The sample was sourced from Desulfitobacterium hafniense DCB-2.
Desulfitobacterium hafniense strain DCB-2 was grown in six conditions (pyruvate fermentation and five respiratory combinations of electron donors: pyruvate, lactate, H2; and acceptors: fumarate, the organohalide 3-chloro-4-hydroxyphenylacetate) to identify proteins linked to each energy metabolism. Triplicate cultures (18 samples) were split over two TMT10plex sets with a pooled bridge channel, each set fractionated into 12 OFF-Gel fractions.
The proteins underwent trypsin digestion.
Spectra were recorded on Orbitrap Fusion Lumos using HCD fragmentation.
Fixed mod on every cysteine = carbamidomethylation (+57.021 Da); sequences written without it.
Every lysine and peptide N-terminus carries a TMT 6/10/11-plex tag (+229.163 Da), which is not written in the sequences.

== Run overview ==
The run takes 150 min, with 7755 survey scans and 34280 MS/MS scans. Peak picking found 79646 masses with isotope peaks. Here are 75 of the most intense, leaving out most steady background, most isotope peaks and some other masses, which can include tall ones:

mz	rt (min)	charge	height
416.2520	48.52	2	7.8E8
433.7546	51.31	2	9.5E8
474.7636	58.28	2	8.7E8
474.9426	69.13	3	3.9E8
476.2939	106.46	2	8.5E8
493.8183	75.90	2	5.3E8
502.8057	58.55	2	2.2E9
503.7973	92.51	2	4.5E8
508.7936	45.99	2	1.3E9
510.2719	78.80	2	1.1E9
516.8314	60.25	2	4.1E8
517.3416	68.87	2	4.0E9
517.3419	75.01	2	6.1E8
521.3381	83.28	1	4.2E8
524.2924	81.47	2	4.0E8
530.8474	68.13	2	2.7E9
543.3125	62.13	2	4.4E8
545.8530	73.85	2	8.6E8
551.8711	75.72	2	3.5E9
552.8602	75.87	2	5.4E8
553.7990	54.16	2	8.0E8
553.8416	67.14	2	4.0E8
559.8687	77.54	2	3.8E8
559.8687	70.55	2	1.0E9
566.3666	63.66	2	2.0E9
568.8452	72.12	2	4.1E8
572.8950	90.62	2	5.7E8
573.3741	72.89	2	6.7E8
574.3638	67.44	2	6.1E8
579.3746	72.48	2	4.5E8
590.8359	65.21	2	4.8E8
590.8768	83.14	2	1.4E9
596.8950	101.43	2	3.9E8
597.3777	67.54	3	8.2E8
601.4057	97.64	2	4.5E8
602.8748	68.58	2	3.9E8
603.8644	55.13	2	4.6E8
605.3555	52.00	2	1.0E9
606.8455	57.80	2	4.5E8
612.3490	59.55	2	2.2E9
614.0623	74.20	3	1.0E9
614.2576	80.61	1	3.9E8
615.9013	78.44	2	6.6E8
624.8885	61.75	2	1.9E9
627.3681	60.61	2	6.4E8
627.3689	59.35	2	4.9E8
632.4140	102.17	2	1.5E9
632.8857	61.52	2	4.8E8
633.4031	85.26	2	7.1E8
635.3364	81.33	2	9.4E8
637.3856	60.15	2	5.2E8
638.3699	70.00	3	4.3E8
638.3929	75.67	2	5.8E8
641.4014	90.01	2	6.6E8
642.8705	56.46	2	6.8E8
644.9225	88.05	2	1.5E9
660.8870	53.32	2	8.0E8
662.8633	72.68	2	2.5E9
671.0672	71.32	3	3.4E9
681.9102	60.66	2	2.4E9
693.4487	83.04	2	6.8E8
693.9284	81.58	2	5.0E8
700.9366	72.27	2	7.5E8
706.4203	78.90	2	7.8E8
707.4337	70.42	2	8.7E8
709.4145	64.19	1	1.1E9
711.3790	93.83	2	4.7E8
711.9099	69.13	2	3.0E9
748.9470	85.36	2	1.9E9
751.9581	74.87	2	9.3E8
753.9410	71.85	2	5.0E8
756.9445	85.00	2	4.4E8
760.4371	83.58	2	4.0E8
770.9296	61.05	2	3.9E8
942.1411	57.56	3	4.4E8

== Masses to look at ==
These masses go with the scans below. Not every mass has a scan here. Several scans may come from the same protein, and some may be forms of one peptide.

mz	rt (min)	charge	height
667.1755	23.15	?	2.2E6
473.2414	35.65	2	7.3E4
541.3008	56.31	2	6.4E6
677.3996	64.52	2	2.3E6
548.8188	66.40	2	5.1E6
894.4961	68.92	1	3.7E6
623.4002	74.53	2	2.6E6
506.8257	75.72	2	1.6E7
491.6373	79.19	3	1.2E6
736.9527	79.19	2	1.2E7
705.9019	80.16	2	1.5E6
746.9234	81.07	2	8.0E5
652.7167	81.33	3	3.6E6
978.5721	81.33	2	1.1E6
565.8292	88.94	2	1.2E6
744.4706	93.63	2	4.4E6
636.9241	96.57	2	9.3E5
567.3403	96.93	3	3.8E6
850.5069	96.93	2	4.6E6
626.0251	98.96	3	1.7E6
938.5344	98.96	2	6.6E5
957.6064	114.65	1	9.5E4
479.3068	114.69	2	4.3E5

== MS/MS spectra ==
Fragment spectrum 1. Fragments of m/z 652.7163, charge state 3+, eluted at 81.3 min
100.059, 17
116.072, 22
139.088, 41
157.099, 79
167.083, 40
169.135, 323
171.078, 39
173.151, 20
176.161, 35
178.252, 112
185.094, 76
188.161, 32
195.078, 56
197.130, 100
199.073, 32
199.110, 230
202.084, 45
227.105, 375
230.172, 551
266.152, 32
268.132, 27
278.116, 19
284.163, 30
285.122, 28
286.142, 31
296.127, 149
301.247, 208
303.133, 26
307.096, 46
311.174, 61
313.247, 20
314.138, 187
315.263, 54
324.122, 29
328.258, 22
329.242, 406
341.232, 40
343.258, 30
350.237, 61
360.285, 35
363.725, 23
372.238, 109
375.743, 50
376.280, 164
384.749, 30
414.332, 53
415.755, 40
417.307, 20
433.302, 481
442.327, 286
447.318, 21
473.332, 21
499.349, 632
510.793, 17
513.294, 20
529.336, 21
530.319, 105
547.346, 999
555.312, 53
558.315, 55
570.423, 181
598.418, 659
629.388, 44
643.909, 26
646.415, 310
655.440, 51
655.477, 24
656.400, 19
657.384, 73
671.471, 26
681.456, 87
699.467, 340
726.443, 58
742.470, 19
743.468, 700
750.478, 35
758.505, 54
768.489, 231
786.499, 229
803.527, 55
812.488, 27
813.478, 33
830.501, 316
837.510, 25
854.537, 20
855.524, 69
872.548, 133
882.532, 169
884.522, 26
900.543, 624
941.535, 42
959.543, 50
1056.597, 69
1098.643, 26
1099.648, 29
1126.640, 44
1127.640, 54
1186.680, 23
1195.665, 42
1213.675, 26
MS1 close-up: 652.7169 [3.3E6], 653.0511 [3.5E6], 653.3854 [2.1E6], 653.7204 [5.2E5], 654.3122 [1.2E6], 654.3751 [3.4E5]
Marked peaks: 376.280 [y1], 433.302 [y2], 547.346 [y3], 646.415 [y4], 743.468 [y5], 372.238 [y5^2], 830.501 [y6], 415.755 [y6^2], 959.543 [y7], 1056.597 [y8], 329.242 [b1], 442.327 [b2], 499.349 [b3], 598.418 [b4], 699.467 [b5], 786.499 [b6], 900.543 [b7], 1126.640 [b9], 1213.675 [b10], 529.336 [y3-H2O], 530.319 [y3-NH3], 629.388 [y4-NH3], 726.443 [y5-NH3], 363.725 [y5-NH3^2], 812.488 [y6-H2O], 813.478 [y6-NH3], 941.535 [y7-H2O], 681.456 [b5-H2O], 768.489 [b6-H2O], 882.532 [b7-H2O], 1195.665 [b10-H2O], 301.247 [a1], 414.332 [a2], 570.423 [a4], 671.471 [a5], 758.505 [a6], 872.548 [a7], 1098.643 [a9], 157.099 [GV internal], 167.083 [SP-H2O internal], 169.135 [PV-CO internal], 185.094 [SP internal], 197.130 [PV internal], 199.110 [PE-CO internal], 202.084 [SN internal], 227.105 [PE internal], 266.152 [SPV-H2O internal], 284.163 [SPV internal], 285.122 [TSN-H2O internal], 296.127 [PES-H2O internal], 303.133 [TSN internal], 311.174 [PVN internal], 314.138 [PES internal], 230.172 [whole tag], 1099.648 [a9 13C], 1127.640 [b9 13C]
Likeliest peptide: VIGVTSNPESPVNGK
Posterior probability: 99%
Source protein: Formate dehydrogenase, alpha subunit (Dhaf_1398, B8FNS9)

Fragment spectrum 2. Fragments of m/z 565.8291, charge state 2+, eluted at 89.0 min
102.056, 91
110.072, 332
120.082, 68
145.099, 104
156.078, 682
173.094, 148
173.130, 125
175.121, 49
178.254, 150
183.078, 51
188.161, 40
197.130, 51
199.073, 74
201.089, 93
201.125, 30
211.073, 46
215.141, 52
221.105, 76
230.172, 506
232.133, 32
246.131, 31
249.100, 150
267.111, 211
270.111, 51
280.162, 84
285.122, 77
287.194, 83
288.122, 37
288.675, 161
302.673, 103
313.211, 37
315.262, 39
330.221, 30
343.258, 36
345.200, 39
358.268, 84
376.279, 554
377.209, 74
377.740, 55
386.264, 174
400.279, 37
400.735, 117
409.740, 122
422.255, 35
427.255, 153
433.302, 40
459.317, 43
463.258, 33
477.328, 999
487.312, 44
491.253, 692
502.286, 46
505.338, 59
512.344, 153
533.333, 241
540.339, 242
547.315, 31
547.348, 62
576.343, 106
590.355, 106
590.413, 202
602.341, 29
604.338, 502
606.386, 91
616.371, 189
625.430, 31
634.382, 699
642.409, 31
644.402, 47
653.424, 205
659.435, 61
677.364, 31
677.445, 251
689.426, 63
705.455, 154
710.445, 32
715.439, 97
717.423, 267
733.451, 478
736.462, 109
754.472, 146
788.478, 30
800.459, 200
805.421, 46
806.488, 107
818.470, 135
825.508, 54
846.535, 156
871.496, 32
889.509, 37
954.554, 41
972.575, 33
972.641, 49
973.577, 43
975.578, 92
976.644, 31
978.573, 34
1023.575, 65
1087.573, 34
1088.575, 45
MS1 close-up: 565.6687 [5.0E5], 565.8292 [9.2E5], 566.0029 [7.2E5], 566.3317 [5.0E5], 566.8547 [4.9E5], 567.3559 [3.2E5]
Marked peaks: 156.078 [y1], 285.122 [y2], 287.194 [b1], 386.264 [b2], 533.333 [b3], 634.382 [b4], 733.451 [b5], 846.535 [b6], 975.578 [b7], 267.111 [y2-H2O], 616.371 [b4-H2O], 715.439 [b5-H2O], 358.268 [a2], 505.338 [a3], 606.386 [a4], 705.455 [a5], 102.056 [immonium E], 110.072 [immonium H], 120.082 [immonium F], 230.172 [whole tag]
Likeliest peptide: GVFTVIEH
Posterior probability: 99%
Source protein: Formate dehydrogenase, alpha subunit (Dhaf_1398, B8FNS9)

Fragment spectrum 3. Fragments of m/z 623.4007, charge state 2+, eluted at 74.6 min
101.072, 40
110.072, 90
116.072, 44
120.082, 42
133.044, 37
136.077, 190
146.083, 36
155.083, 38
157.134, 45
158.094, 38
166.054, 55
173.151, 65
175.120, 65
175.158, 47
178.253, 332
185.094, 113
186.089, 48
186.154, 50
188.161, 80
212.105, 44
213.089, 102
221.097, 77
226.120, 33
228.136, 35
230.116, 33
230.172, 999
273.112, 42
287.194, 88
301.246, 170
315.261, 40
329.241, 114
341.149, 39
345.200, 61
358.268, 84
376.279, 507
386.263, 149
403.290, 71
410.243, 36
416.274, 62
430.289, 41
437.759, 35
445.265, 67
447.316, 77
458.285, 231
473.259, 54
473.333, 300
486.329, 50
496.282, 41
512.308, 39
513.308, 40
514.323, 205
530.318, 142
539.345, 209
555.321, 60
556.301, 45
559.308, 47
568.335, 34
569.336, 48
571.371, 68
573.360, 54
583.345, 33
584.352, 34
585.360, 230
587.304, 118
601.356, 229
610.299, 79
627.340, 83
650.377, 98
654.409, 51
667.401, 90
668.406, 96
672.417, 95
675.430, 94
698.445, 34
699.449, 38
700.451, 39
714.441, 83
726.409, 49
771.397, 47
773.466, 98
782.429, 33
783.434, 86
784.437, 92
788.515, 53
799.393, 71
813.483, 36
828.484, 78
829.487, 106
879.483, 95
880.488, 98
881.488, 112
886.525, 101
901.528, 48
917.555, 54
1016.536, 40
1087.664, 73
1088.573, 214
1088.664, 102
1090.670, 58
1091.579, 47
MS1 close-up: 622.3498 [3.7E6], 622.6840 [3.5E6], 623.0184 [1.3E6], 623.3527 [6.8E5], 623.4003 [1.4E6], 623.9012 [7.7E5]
Marked peaks: 376.279 [y1], 473.333 [y2], 675.430 [y4], 788.515 [y5], 917.555 [y6], 329.241 [b1], 458.285 [b2], 571.371 [b3], 672.417 [b4], 773.466 [b5], 358.268 [y1-H2O], 654.409 [b4-H2O], 301.246 [a1], 430.289 [a2], 230.172 [whole tag]
Likeliest peptide: VEITTPK
Posterior probability: 98%
Source protein: CheC, inhibitor of MCP methylation / FliN fusion protein (Dhaf_4142, B8FTQ8)

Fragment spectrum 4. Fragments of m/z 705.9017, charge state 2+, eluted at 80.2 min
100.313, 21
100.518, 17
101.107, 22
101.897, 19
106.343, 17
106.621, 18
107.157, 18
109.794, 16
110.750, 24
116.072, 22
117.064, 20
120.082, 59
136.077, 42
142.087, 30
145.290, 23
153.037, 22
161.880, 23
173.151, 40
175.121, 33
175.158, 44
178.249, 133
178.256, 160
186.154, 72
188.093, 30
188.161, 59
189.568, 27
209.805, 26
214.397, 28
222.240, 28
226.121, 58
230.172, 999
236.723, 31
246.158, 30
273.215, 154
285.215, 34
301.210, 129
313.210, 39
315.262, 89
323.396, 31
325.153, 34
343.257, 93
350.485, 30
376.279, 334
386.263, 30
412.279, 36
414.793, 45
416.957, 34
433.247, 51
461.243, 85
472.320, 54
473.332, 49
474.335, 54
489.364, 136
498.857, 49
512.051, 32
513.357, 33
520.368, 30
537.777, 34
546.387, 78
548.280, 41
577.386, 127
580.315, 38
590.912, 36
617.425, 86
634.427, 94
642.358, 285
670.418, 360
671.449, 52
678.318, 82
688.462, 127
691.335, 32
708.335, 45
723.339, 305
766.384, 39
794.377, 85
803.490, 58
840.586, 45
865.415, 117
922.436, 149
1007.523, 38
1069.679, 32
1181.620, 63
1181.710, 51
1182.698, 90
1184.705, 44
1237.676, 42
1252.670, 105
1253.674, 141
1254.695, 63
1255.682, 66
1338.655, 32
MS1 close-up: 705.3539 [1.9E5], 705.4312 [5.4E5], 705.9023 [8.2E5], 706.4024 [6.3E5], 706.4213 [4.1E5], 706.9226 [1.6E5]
Marked peaks: 376.279 [y1], 489.364 [y2], 546.387 [y3], 617.425 [y4], 688.462 [y5], 803.490 [y6], 301.210 [b1], 461.243 [b2], 723.339 [b4], 794.377 [b5], 865.415 [b6], 922.436 [b7], 273.215 [a1], 433.247 [a2], 580.315 [a3], 766.384 [a5], 120.082 [immonium F], 230.172 [whole tag]
Likeliest peptide: ACFDAAGIK
Posterior probability: 99%
Source protein: FMN-binding domain protein (Dhaf_1780, B8FQD6)

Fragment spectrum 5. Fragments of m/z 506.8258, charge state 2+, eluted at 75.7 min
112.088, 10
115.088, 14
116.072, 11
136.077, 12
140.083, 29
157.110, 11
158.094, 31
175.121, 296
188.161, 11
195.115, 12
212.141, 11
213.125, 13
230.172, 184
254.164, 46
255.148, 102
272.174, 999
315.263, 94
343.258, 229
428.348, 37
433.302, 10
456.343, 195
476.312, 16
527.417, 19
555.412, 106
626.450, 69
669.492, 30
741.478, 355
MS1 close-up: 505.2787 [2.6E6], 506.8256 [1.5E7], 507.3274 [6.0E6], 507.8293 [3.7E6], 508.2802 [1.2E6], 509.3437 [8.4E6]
Marked peaks: 175.121 [y1], 272.174 [y2], 343.258 [b1], 456.343 [b2], 555.412 [b3], 626.450 [b4], 741.478 [b5], 157.110 [y1-H2O], 158.094 [y1-NH3], 254.164 [y2-H2O], 255.148 [y2-NH3], 315.263 [a1], 428.348 [a2], 527.417 [a3], 112.088 [immonium R-NH3], 230.172 [whole tag]
Likeliest peptide: LIVADPR
Posterior probability: 98%
Source protein: Formate dehydrogenase, alpha subunit (Dhaf_1398, B8FNS9)

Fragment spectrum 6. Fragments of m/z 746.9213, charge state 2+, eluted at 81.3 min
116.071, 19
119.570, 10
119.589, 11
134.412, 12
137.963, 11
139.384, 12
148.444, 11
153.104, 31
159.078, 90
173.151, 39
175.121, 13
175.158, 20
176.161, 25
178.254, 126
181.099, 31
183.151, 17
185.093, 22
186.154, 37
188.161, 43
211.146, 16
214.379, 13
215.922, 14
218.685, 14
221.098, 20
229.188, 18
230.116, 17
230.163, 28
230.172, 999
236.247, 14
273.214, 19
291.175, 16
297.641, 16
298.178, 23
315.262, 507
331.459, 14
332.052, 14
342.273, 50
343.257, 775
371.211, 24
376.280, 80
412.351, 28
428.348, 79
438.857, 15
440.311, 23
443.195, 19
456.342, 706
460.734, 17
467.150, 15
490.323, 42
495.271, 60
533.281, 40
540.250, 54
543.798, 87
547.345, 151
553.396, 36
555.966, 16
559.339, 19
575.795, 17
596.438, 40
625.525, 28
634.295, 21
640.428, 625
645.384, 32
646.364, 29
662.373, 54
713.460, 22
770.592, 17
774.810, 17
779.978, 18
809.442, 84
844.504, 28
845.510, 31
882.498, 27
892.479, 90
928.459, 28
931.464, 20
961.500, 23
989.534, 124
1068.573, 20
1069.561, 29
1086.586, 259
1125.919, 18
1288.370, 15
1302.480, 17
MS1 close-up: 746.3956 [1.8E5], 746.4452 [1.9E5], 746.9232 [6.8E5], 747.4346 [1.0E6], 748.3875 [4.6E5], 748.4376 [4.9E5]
Marked peaks: 376.280 [y1], 490.323 [y2], 547.345 [y3], 662.373 [y4], 809.442 [y5], 575.795 [y8^2], 343.257 [b1], 440.311 [b2], 892.479 [y6-CH4SO], 989.534 [y7-CH4SO], 1086.586 [y8-CH4SO], 543.798 [y8-CH4SO^2], 882.498 [b6-CH4SO], 315.262 [a1], 230.172 [whole tag]
Likeliest peptide: IPPM(+15.99)FDGNK
Posterior probability: 85%
Other contenders: something else (confidence 15%)
Source protein: Acetaldehyde dehydrogenase (Dhaf_1244, B8G186)

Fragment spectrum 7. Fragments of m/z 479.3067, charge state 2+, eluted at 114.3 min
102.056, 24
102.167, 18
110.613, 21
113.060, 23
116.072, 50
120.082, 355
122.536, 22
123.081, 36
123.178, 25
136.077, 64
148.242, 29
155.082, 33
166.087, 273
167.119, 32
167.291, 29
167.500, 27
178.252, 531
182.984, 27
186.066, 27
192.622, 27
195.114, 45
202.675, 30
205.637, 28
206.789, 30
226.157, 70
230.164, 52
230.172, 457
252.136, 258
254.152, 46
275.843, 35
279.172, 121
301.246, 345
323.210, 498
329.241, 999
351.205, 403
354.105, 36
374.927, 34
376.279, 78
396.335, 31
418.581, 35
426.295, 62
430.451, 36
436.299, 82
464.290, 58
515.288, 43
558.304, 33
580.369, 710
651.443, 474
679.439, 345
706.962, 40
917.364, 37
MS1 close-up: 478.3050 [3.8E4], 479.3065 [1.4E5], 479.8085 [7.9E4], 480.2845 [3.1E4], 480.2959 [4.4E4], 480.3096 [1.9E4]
Marked peaks: 166.087 [y1], 279.172 [y2], 329.241 [b1], 426.295 [b2], 580.369 [b4], 679.439 [b5], 301.246 [a1], 651.443 [a5], 155.082 [PG internal], 167.119 [PP-CO internal], 195.114 [PP internal], 252.136 [PPG internal], 254.152 [PGV internal], 351.205 [PPGV internal], 464.290 [PPGVL internal], 120.082 [immonium F], 230.172 [whole tag]
Likeliest peptide: VPPGVLF
Posterior probability: 95%
Source protein: Formate dehydrogenase, alpha subunit (Dhaf_1398, B8FNS9)

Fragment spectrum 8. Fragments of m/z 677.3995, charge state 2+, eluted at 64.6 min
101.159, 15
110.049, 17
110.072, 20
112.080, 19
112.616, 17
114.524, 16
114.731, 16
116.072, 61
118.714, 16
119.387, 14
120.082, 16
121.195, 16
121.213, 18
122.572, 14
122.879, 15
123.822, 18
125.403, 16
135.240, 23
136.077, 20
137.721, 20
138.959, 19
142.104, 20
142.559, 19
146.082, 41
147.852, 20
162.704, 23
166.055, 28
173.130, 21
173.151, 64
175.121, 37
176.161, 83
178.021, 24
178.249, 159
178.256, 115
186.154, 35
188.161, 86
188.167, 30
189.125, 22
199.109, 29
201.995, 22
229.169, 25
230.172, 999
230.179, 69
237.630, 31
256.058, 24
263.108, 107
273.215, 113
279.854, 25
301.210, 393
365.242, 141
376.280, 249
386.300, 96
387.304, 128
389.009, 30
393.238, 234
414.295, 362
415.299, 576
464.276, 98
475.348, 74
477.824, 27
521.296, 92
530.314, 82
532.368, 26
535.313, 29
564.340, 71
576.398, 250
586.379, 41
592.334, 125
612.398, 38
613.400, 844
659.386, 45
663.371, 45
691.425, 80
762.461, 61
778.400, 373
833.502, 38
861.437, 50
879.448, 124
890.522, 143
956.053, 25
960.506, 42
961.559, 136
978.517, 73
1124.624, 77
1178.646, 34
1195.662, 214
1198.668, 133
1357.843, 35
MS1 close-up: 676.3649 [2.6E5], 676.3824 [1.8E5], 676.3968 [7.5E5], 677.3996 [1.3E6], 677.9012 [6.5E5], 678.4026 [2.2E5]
Marked peaks: 376.280 [y1], 475.348 [y2], 576.398 [y3], 691.425 [y4], 762.461 [y5], 833.502 [y6], 890.522 [y7], 961.559 [y8], 393.238 [b1], 464.276 [b2], 521.296 [b3], 592.334 [b4], 663.371 [b5], 778.400 [b6], 879.448 [b7], 978.517 [b8], 861.437 [b7-H2O], 960.506 [b8-H2O], 365.242 [a1], 564.340 [a4], 136.077 [immonium Y], 230.172 [whole tag]
Likeliest peptide: YAGAADTVK
Posterior probability: 99%
Source protein: Putative ATPase (Dhaf_0125, B8FZB1)

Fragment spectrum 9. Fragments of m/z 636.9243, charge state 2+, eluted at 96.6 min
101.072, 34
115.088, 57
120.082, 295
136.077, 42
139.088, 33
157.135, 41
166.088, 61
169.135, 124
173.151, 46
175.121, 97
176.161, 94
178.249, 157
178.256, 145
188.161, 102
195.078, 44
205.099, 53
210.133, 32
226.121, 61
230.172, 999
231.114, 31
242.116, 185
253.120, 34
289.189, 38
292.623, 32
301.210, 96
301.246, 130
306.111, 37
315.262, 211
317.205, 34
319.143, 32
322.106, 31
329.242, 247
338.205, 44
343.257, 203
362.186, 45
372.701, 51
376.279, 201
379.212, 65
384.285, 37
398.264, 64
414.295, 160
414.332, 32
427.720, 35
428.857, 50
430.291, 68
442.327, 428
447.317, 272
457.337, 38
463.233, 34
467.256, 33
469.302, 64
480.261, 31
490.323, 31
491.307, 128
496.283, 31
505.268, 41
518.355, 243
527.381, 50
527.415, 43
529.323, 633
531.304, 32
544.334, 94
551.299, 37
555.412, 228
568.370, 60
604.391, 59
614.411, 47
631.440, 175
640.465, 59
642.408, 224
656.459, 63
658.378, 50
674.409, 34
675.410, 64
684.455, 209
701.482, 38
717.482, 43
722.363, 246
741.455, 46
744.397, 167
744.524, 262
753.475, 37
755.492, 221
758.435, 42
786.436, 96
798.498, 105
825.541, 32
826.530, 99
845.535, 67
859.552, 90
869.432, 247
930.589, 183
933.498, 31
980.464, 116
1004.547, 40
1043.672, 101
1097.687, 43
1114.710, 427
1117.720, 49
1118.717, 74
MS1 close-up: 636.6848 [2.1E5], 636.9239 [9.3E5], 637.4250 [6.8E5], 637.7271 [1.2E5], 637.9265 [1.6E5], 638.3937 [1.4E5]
Marked peaks: 376.279 [y1], 447.317 [y2], 518.355 [y3], 631.440 [y4], 744.524 [y5], 859.552 [y6], 301.210 [b1], 414.295 [b2], 529.323 [b3], 642.408 [b4], 755.492 [b5], 826.530 [b6], 430.291 [y2-NH3], 614.411 [y4-NH3], 230.172 [whole tag]
Likeliest peptide: ALDLIAAK
Posterior probability: 99%
Source protein: Formate dehydrogenase, alpha subunit (Dhaf_1398, B8FNS9)

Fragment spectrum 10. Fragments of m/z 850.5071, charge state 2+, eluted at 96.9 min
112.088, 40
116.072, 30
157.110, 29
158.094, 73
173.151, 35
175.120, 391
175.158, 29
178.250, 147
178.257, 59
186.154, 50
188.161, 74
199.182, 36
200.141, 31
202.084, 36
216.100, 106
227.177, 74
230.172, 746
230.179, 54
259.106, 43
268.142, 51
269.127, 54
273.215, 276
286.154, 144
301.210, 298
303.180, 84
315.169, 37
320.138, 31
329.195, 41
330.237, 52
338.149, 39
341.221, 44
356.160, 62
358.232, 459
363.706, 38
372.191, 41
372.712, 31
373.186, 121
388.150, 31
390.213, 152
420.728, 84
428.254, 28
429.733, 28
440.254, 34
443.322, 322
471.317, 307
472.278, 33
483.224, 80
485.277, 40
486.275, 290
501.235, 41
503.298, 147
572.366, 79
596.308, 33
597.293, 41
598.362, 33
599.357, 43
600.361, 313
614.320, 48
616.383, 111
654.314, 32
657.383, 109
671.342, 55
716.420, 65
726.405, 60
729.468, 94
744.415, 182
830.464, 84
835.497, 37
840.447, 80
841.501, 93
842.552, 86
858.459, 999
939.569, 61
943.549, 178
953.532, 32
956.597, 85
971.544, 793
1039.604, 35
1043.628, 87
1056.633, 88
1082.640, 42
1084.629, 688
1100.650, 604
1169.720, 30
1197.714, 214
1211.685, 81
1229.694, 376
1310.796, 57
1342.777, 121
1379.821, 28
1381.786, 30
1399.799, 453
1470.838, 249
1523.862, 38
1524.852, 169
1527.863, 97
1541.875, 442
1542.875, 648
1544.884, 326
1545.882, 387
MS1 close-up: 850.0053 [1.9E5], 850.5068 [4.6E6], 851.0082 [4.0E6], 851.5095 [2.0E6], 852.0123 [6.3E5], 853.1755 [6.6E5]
Marked peaks: 175.120 [y1], 303.180 [y2], 390.213 [y3], 503.298 [y4], 616.383 [y5], 729.468 [y6], 842.552 [y7], 956.597 [y8], 1043.628 [y9], 1100.650 [y10], 1229.694 [y11], 1342.777 [y12], 1399.799 [y13], 301.210 [b1], 358.232 [b2], 471.317 [b3], 600.361 [b4], 657.383 [b5], 744.415 [b6], 858.459 [b7], 971.544 [b8], 1084.629 [b9], 1197.714 [b10], 1310.796 [b11], 157.110 [y1-H2O], 158.094 [y1-NH3], 286.154 [y2-NH3], 373.186 [y3-NH3], 486.275 [y4-NH3], 599.357 [y5-NH3], 939.569 [y8-NH3], 1082.640 [y10-H2O], 1211.685 [y11-H2O], 1381.786 [y13-H2O], 726.405 [b6-H2O], 840.447 [b7-H2O], 953.532 [b8-H2O], 1379.821 [b12-H2O], 273.215 [a1], 330.237 [a2], 443.322 [a3], 572.366 [a4], 716.420 [a6], 830.464 [a7], 943.549 [a8], 1056.633 [a9], 1169.720 [a10], 841.501 [p-H2O^2], 199.182 [LL-CO internal], 202.084 [SN internal], 216.100 [SQ internal], 227.177 [LL internal], 259.106 [GSN internal], 315.169 [SNL internal], 341.221 [NLL internal], 372.191 [GSNL internal], 388.150 [EGSN internal], 428.254 [SNLL internal], 112.088 [immonium R-NH3], 230.172 [whole tag]
Likeliest peptide: AGIEGSNLLILSQR
Posterior probability: 99%
Source protein: CheC, inhibitor of MCP methylation / FliN fusion protein (Dhaf_4142, B8FTQ8)

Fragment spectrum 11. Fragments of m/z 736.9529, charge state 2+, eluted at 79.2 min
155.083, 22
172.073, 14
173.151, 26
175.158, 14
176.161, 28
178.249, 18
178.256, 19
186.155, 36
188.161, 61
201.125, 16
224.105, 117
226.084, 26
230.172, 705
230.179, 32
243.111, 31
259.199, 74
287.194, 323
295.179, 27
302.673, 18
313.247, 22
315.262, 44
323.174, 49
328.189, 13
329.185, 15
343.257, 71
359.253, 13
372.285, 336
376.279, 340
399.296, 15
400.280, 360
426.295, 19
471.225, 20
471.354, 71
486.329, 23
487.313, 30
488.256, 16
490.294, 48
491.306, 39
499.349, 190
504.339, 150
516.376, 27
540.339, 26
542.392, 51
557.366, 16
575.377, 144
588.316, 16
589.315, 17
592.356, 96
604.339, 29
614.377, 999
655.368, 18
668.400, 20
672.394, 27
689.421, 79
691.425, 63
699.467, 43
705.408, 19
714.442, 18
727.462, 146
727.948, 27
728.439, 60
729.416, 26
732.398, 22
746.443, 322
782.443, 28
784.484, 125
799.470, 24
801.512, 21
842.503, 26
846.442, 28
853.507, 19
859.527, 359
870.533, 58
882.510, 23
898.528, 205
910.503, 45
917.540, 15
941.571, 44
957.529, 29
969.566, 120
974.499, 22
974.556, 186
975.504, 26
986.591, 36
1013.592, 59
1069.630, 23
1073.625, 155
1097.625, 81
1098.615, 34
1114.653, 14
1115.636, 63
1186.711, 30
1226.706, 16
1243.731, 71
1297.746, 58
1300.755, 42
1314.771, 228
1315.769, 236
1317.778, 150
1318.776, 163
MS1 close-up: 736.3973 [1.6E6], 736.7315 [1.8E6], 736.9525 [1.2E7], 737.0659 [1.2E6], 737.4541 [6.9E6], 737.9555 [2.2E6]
Marked peaks: 376.279 [y1], 504.339 [y2], 575.377 [y3], 689.421 [y4], 746.443 [y5], 859.527 [y6], 974.556 [y7], 1073.625 [y8], 1186.711 [y9], 287.194 [b1], 400.280 [b2], 499.349 [b3], 614.377 [b4], 727.462 [b5], 784.484 [b6], 898.528 [b7], 969.566 [b8], 1097.625 [b9], 359.253 [y1-NH3], 486.329 [y2-H2O], 487.313 [y2-NH3], 557.366 [y3-H2O], 672.394 [y4-NH3], 729.416 [y5-NH3], 842.503 [y6-NH3], 957.529 [y7-NH3], 259.199 [a1], 372.285 [a2], 471.354 [a3], 699.467 [a5], 870.533 [a7], 941.571 [a8], 1069.630 [a9], 727.948 [p-H2O^2], 728.439 [p-NH3^2], 172.073 [GN internal], 243.111 [GNA internal], 328.189 [IVD internal], 230.172 [whole tag]
Likeliest peptide: GIVDIGNAQK
Posterior probability: 99%
Source protein: Acetaldehyde dehydrogenase (Dhaf_1244, B8G186)

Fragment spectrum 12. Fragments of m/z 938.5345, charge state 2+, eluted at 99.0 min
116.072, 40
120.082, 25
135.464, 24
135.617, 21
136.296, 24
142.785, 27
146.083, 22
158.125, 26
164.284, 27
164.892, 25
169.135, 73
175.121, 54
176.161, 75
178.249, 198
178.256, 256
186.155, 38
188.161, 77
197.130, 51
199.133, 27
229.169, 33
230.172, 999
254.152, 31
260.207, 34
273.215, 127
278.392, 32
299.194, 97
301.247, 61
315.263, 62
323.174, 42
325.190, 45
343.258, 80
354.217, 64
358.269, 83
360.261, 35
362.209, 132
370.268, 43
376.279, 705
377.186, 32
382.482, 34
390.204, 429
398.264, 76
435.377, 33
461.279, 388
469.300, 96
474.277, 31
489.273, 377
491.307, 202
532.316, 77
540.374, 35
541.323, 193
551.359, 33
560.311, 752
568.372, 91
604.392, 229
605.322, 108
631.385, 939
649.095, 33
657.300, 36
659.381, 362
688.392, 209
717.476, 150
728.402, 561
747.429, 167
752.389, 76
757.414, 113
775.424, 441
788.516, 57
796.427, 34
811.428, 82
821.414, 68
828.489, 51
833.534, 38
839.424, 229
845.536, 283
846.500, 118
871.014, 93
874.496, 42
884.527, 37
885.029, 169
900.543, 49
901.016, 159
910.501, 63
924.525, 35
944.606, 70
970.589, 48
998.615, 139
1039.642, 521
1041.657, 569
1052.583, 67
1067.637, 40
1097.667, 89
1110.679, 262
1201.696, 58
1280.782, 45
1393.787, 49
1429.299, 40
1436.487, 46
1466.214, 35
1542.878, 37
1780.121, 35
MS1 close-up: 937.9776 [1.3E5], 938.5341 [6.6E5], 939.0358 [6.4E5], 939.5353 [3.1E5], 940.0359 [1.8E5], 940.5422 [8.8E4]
Marked peaks: 376.279 [y1], 604.392 [y3], 717.476 [y4], 788.516 [y5], 845.536 [y6], 944.606 [y7], 1041.657 [y8], 1201.696 [y9], 390.204 [b1], 489.273 [b2], 358.269 [y1-H2O], 362.209 [a1], 461.279 [a2], 254.152 [PVG internal], 325.190 [PVGA internal], 230.172 [whole tag]
Likeliest peptide: CVSVCPVGALVEK
Posterior probability: 99%
Source protein: Formate dehydrogenase, alpha subunit (Dhaf_1398, B8FNS9)

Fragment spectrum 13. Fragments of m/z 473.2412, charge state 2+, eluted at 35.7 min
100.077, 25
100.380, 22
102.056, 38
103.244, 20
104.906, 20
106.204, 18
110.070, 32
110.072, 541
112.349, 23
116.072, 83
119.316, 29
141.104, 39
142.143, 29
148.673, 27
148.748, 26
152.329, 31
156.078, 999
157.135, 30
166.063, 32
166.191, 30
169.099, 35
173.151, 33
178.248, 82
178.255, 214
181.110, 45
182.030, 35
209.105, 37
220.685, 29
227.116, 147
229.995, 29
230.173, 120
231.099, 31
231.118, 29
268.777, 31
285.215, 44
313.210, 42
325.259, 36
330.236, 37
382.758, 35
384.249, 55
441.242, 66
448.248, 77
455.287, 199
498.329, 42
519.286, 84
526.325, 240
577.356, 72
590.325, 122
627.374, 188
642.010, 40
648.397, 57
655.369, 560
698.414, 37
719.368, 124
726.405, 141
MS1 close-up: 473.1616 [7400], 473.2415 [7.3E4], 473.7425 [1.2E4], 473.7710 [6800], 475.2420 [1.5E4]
Marked peaks: 156.078 [y1], 227.116 [y2], 448.248 [b2], 519.286 [b3], 590.325 [b4], 719.368 [b5], 209.105 [y2-H2O], 384.249 [b2-CH4SO], 455.287 [b3-CH4SO], 526.325 [b4-CH4SO], 655.369 [b5-CH4SO], 726.405 [b6-CH4SO], 441.242 [p-CH4SO^2], 102.056 [immonium E], 110.072 [immonium H], 230.173 [whole tag]
Likeliest peptide: M(+15.99)AAAEAH
Posterior probability: 98%
Source protein: Cytochrome bd ubiquinol oxidase subunit I (Dhaf_1310, B8G248)

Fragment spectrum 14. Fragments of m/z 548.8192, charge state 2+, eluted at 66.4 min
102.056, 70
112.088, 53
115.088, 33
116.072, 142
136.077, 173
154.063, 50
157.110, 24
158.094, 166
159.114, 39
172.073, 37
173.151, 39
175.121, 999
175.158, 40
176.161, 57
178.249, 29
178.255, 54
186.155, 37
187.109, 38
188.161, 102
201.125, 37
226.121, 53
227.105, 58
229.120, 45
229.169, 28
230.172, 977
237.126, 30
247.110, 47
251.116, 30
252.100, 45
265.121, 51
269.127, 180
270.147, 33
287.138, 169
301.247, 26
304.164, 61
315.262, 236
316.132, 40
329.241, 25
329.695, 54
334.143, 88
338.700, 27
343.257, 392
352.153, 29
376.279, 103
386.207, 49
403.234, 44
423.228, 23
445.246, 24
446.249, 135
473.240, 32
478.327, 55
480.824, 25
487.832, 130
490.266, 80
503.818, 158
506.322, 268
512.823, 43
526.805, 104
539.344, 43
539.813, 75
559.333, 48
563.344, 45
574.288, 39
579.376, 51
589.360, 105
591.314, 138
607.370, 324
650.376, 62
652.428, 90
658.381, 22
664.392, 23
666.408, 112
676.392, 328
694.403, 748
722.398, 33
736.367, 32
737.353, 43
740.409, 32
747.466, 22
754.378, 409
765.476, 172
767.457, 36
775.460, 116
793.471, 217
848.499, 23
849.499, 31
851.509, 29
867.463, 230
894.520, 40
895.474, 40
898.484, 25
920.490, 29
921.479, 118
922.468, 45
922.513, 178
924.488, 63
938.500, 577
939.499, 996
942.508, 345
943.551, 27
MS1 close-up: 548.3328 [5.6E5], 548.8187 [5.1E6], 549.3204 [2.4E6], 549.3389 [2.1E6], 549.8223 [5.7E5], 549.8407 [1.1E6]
Marked peaks: 175.121 [y1], 304.164 [y2], 403.234 [y3], 490.266 [y4], 591.314 [y5], 754.378 [y6], 343.257 [b1], 506.322 [b2], 607.370 [b3], 694.403 [b4], 793.471 [b5], 922.513 [b6], 157.110 [y1-H2O], 158.094 [y1-NH3], 287.138 [y2-NH3], 386.207 [y3-NH3], 473.240 [y4-NH3], 237.126 [y4-NH3^2], 574.288 [y5-NH3], 736.367 [y6-H2O], 737.353 [y6-NH3], 589.360 [b3-H2O], 676.392 [b4-H2O], 775.460 [b5-H2O], 315.262 [a1], 478.327 [a2], 579.376 [a3], 666.408 [a4], 765.476 [a5], 894.520 [a6], 539.813 [p-H2O^2], 159.114 [SV-CO internal], 187.109 [SV internal], 201.125 [VE-CO internal], 229.120 [VE internal], 247.110 [YT-H2O internal], 265.121 [YT internal], 334.143 [YTS-H2O internal], 352.153 [YTS internal], 102.056 [immonium E], 112.088 [immonium R-NH3], 136.077 [immonium Y], 230.172 [whole tag]
Likeliest peptide: LYTSVER
Posterior probability: 99%
Source protein: Formate dehydrogenase, alpha subunit (Dhaf_1398, B8FNS9)

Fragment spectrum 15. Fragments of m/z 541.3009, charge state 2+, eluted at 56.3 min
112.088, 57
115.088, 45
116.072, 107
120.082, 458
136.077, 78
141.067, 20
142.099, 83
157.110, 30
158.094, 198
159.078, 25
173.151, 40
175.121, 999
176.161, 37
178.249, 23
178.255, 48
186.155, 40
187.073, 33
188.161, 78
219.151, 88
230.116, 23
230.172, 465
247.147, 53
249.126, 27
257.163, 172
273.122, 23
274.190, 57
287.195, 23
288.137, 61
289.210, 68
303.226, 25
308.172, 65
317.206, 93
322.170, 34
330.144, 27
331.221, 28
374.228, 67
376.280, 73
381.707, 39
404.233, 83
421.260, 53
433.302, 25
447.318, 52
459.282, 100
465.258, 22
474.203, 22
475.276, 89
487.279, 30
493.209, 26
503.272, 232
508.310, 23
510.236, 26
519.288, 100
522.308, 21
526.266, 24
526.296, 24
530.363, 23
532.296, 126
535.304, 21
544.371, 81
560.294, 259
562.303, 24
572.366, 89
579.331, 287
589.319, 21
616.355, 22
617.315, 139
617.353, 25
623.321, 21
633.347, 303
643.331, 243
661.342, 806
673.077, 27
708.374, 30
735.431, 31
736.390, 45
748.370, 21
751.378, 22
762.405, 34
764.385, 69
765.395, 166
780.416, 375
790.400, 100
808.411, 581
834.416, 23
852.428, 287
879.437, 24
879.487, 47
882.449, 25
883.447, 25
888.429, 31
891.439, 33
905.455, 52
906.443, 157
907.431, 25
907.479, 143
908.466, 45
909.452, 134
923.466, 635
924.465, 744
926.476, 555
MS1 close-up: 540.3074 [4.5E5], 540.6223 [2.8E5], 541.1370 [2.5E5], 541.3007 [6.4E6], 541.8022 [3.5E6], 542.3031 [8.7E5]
Marked peaks: 175.121 [y1], 274.190 [y2], 421.260 [y3], 522.308 [y4], 579.331 [y5], 708.374 [y6], 765.395 [y7], 317.206 [b1], 374.228 [b2], 503.272 [b3], 560.294 [b4], 661.342 [b5], 808.411 [b6], 907.479 [b7], 157.110 [y1-H2O], 158.094 [y1-NH3], 257.163 [y2-NH3], 404.233 [y3-NH3], 562.303 [y5-NH3], 748.370 [y7-NH3], 643.331 [b5-H2O], 790.400 [b6-H2O], 289.210 [a1], 475.276 [a3], 633.347 [a5], 780.416 [a6], 879.487 [a7], 532.296 [p-H2O^2], 141.067 [GT-H2O internal], 159.078 [GT internal], 187.073 [GE internal], 219.151 [FV-CO internal], 247.147 [FV internal], 249.126 [TF internal], 112.088 [immonium R-NH3], 120.082 [immonium F], 230.172 [whole tag]
Likeliest peptide: SGEGTFVR
Posterior probability: 99%
Source protein: GntR domain protein (Dhaf_3404, B8FPJ0)

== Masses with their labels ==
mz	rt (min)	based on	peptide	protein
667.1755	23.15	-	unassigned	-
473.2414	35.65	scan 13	M(+15.99)AAAEAH	Cytochrome bd ubiquinol oxidase subunit I (B8G248)
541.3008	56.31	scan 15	SGEGTFVR	GntR domain protein (B8FPJ0)
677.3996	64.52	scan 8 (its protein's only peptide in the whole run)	YAGAADTVK	Putative ATPase (B8FZB1) (rests on one peptide)
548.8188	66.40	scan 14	LYTSVER	Formate dehydrogenase, alpha subunit (B8FNS9)
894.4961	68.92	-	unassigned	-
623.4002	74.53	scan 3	VEITTPK	CheC, inhibitor of MCP methylation / FliN fusion protein (B8FTQ8)
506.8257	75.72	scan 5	LIVADPR	Formate dehydrogenase, alpha subunit (B8FNS9)
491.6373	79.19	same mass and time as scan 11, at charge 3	GIVDIGNAQK	Dhaf_1244
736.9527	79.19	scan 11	GIVDIGNAQK	Dhaf_1244
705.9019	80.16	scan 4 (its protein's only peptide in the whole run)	ACFDAAGIK	FMN-binding domain protein (B8FQD6) (rests on one peptide)
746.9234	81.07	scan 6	IPPM(+15.99)FDGNK	Dhaf_1244
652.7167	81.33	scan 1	VIGVTSNPESPVNGK	Formate dehydrogenase, alpha subunit (B8FNS9)
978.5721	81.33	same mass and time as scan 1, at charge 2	VIGVTSNPESPVNGK	Formate dehydrogenase, alpha subunit (B8FNS9)
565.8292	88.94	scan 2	GVFTVIEH	Formate dehydrogenase, alpha subunit (B8FNS9)
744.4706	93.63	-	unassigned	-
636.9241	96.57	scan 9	ALDLIAAK	Formate dehydrogenase, alpha subunit (B8FNS9)
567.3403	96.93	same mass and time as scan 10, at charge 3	AGIEGSNLLILSQR	CheC, inhibitor of MCP methylation / FliN fusion protein (B8FTQ8)
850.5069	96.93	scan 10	AGIEGSNLLILSQR	CheC, inhibitor of MCP methylation / FliN fusion protein (B8FTQ8)
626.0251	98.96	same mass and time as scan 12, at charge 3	CVSVCPVGALVEK	Formate dehydrogenase, alpha subunit (B8FNS9)
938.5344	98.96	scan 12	CVSVCPVGALVEK	Formate dehydrogenase, alpha subunit (B8FNS9)
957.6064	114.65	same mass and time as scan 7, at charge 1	VPPGVLF	Formate dehydrogenase, alpha subunit (B8FNS9)
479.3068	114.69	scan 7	VPPGVLF	Formate dehydrogenase, alpha subunit (B8FNS9)

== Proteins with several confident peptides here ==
- Scans 1, 2, 5, 7, 9, 12 and 14: 7 peptides of Formate dehydrogenase, alpha subunit (Dhaf_1398, B8FNS9). These scans cover residues 197-209, 245-259, 297-304, 411-417, 497-503, 762-769 and 849-855 of its 893 residues.
- Scans 3 and 10: 2 peptides of CheC, inhibitor of MCP methylation / FliN fusion protein (Dhaf_4142, B8FTQ8). These scans cover residues 64-70 and 96-109 of its 417 residues.
- Scans 6 and 11: 2 peptides of Acetaldehyde dehydrogenase (Dhaf_1244, B8G186). These scans cover residues 178-187 and 244-252 of its 297 residues.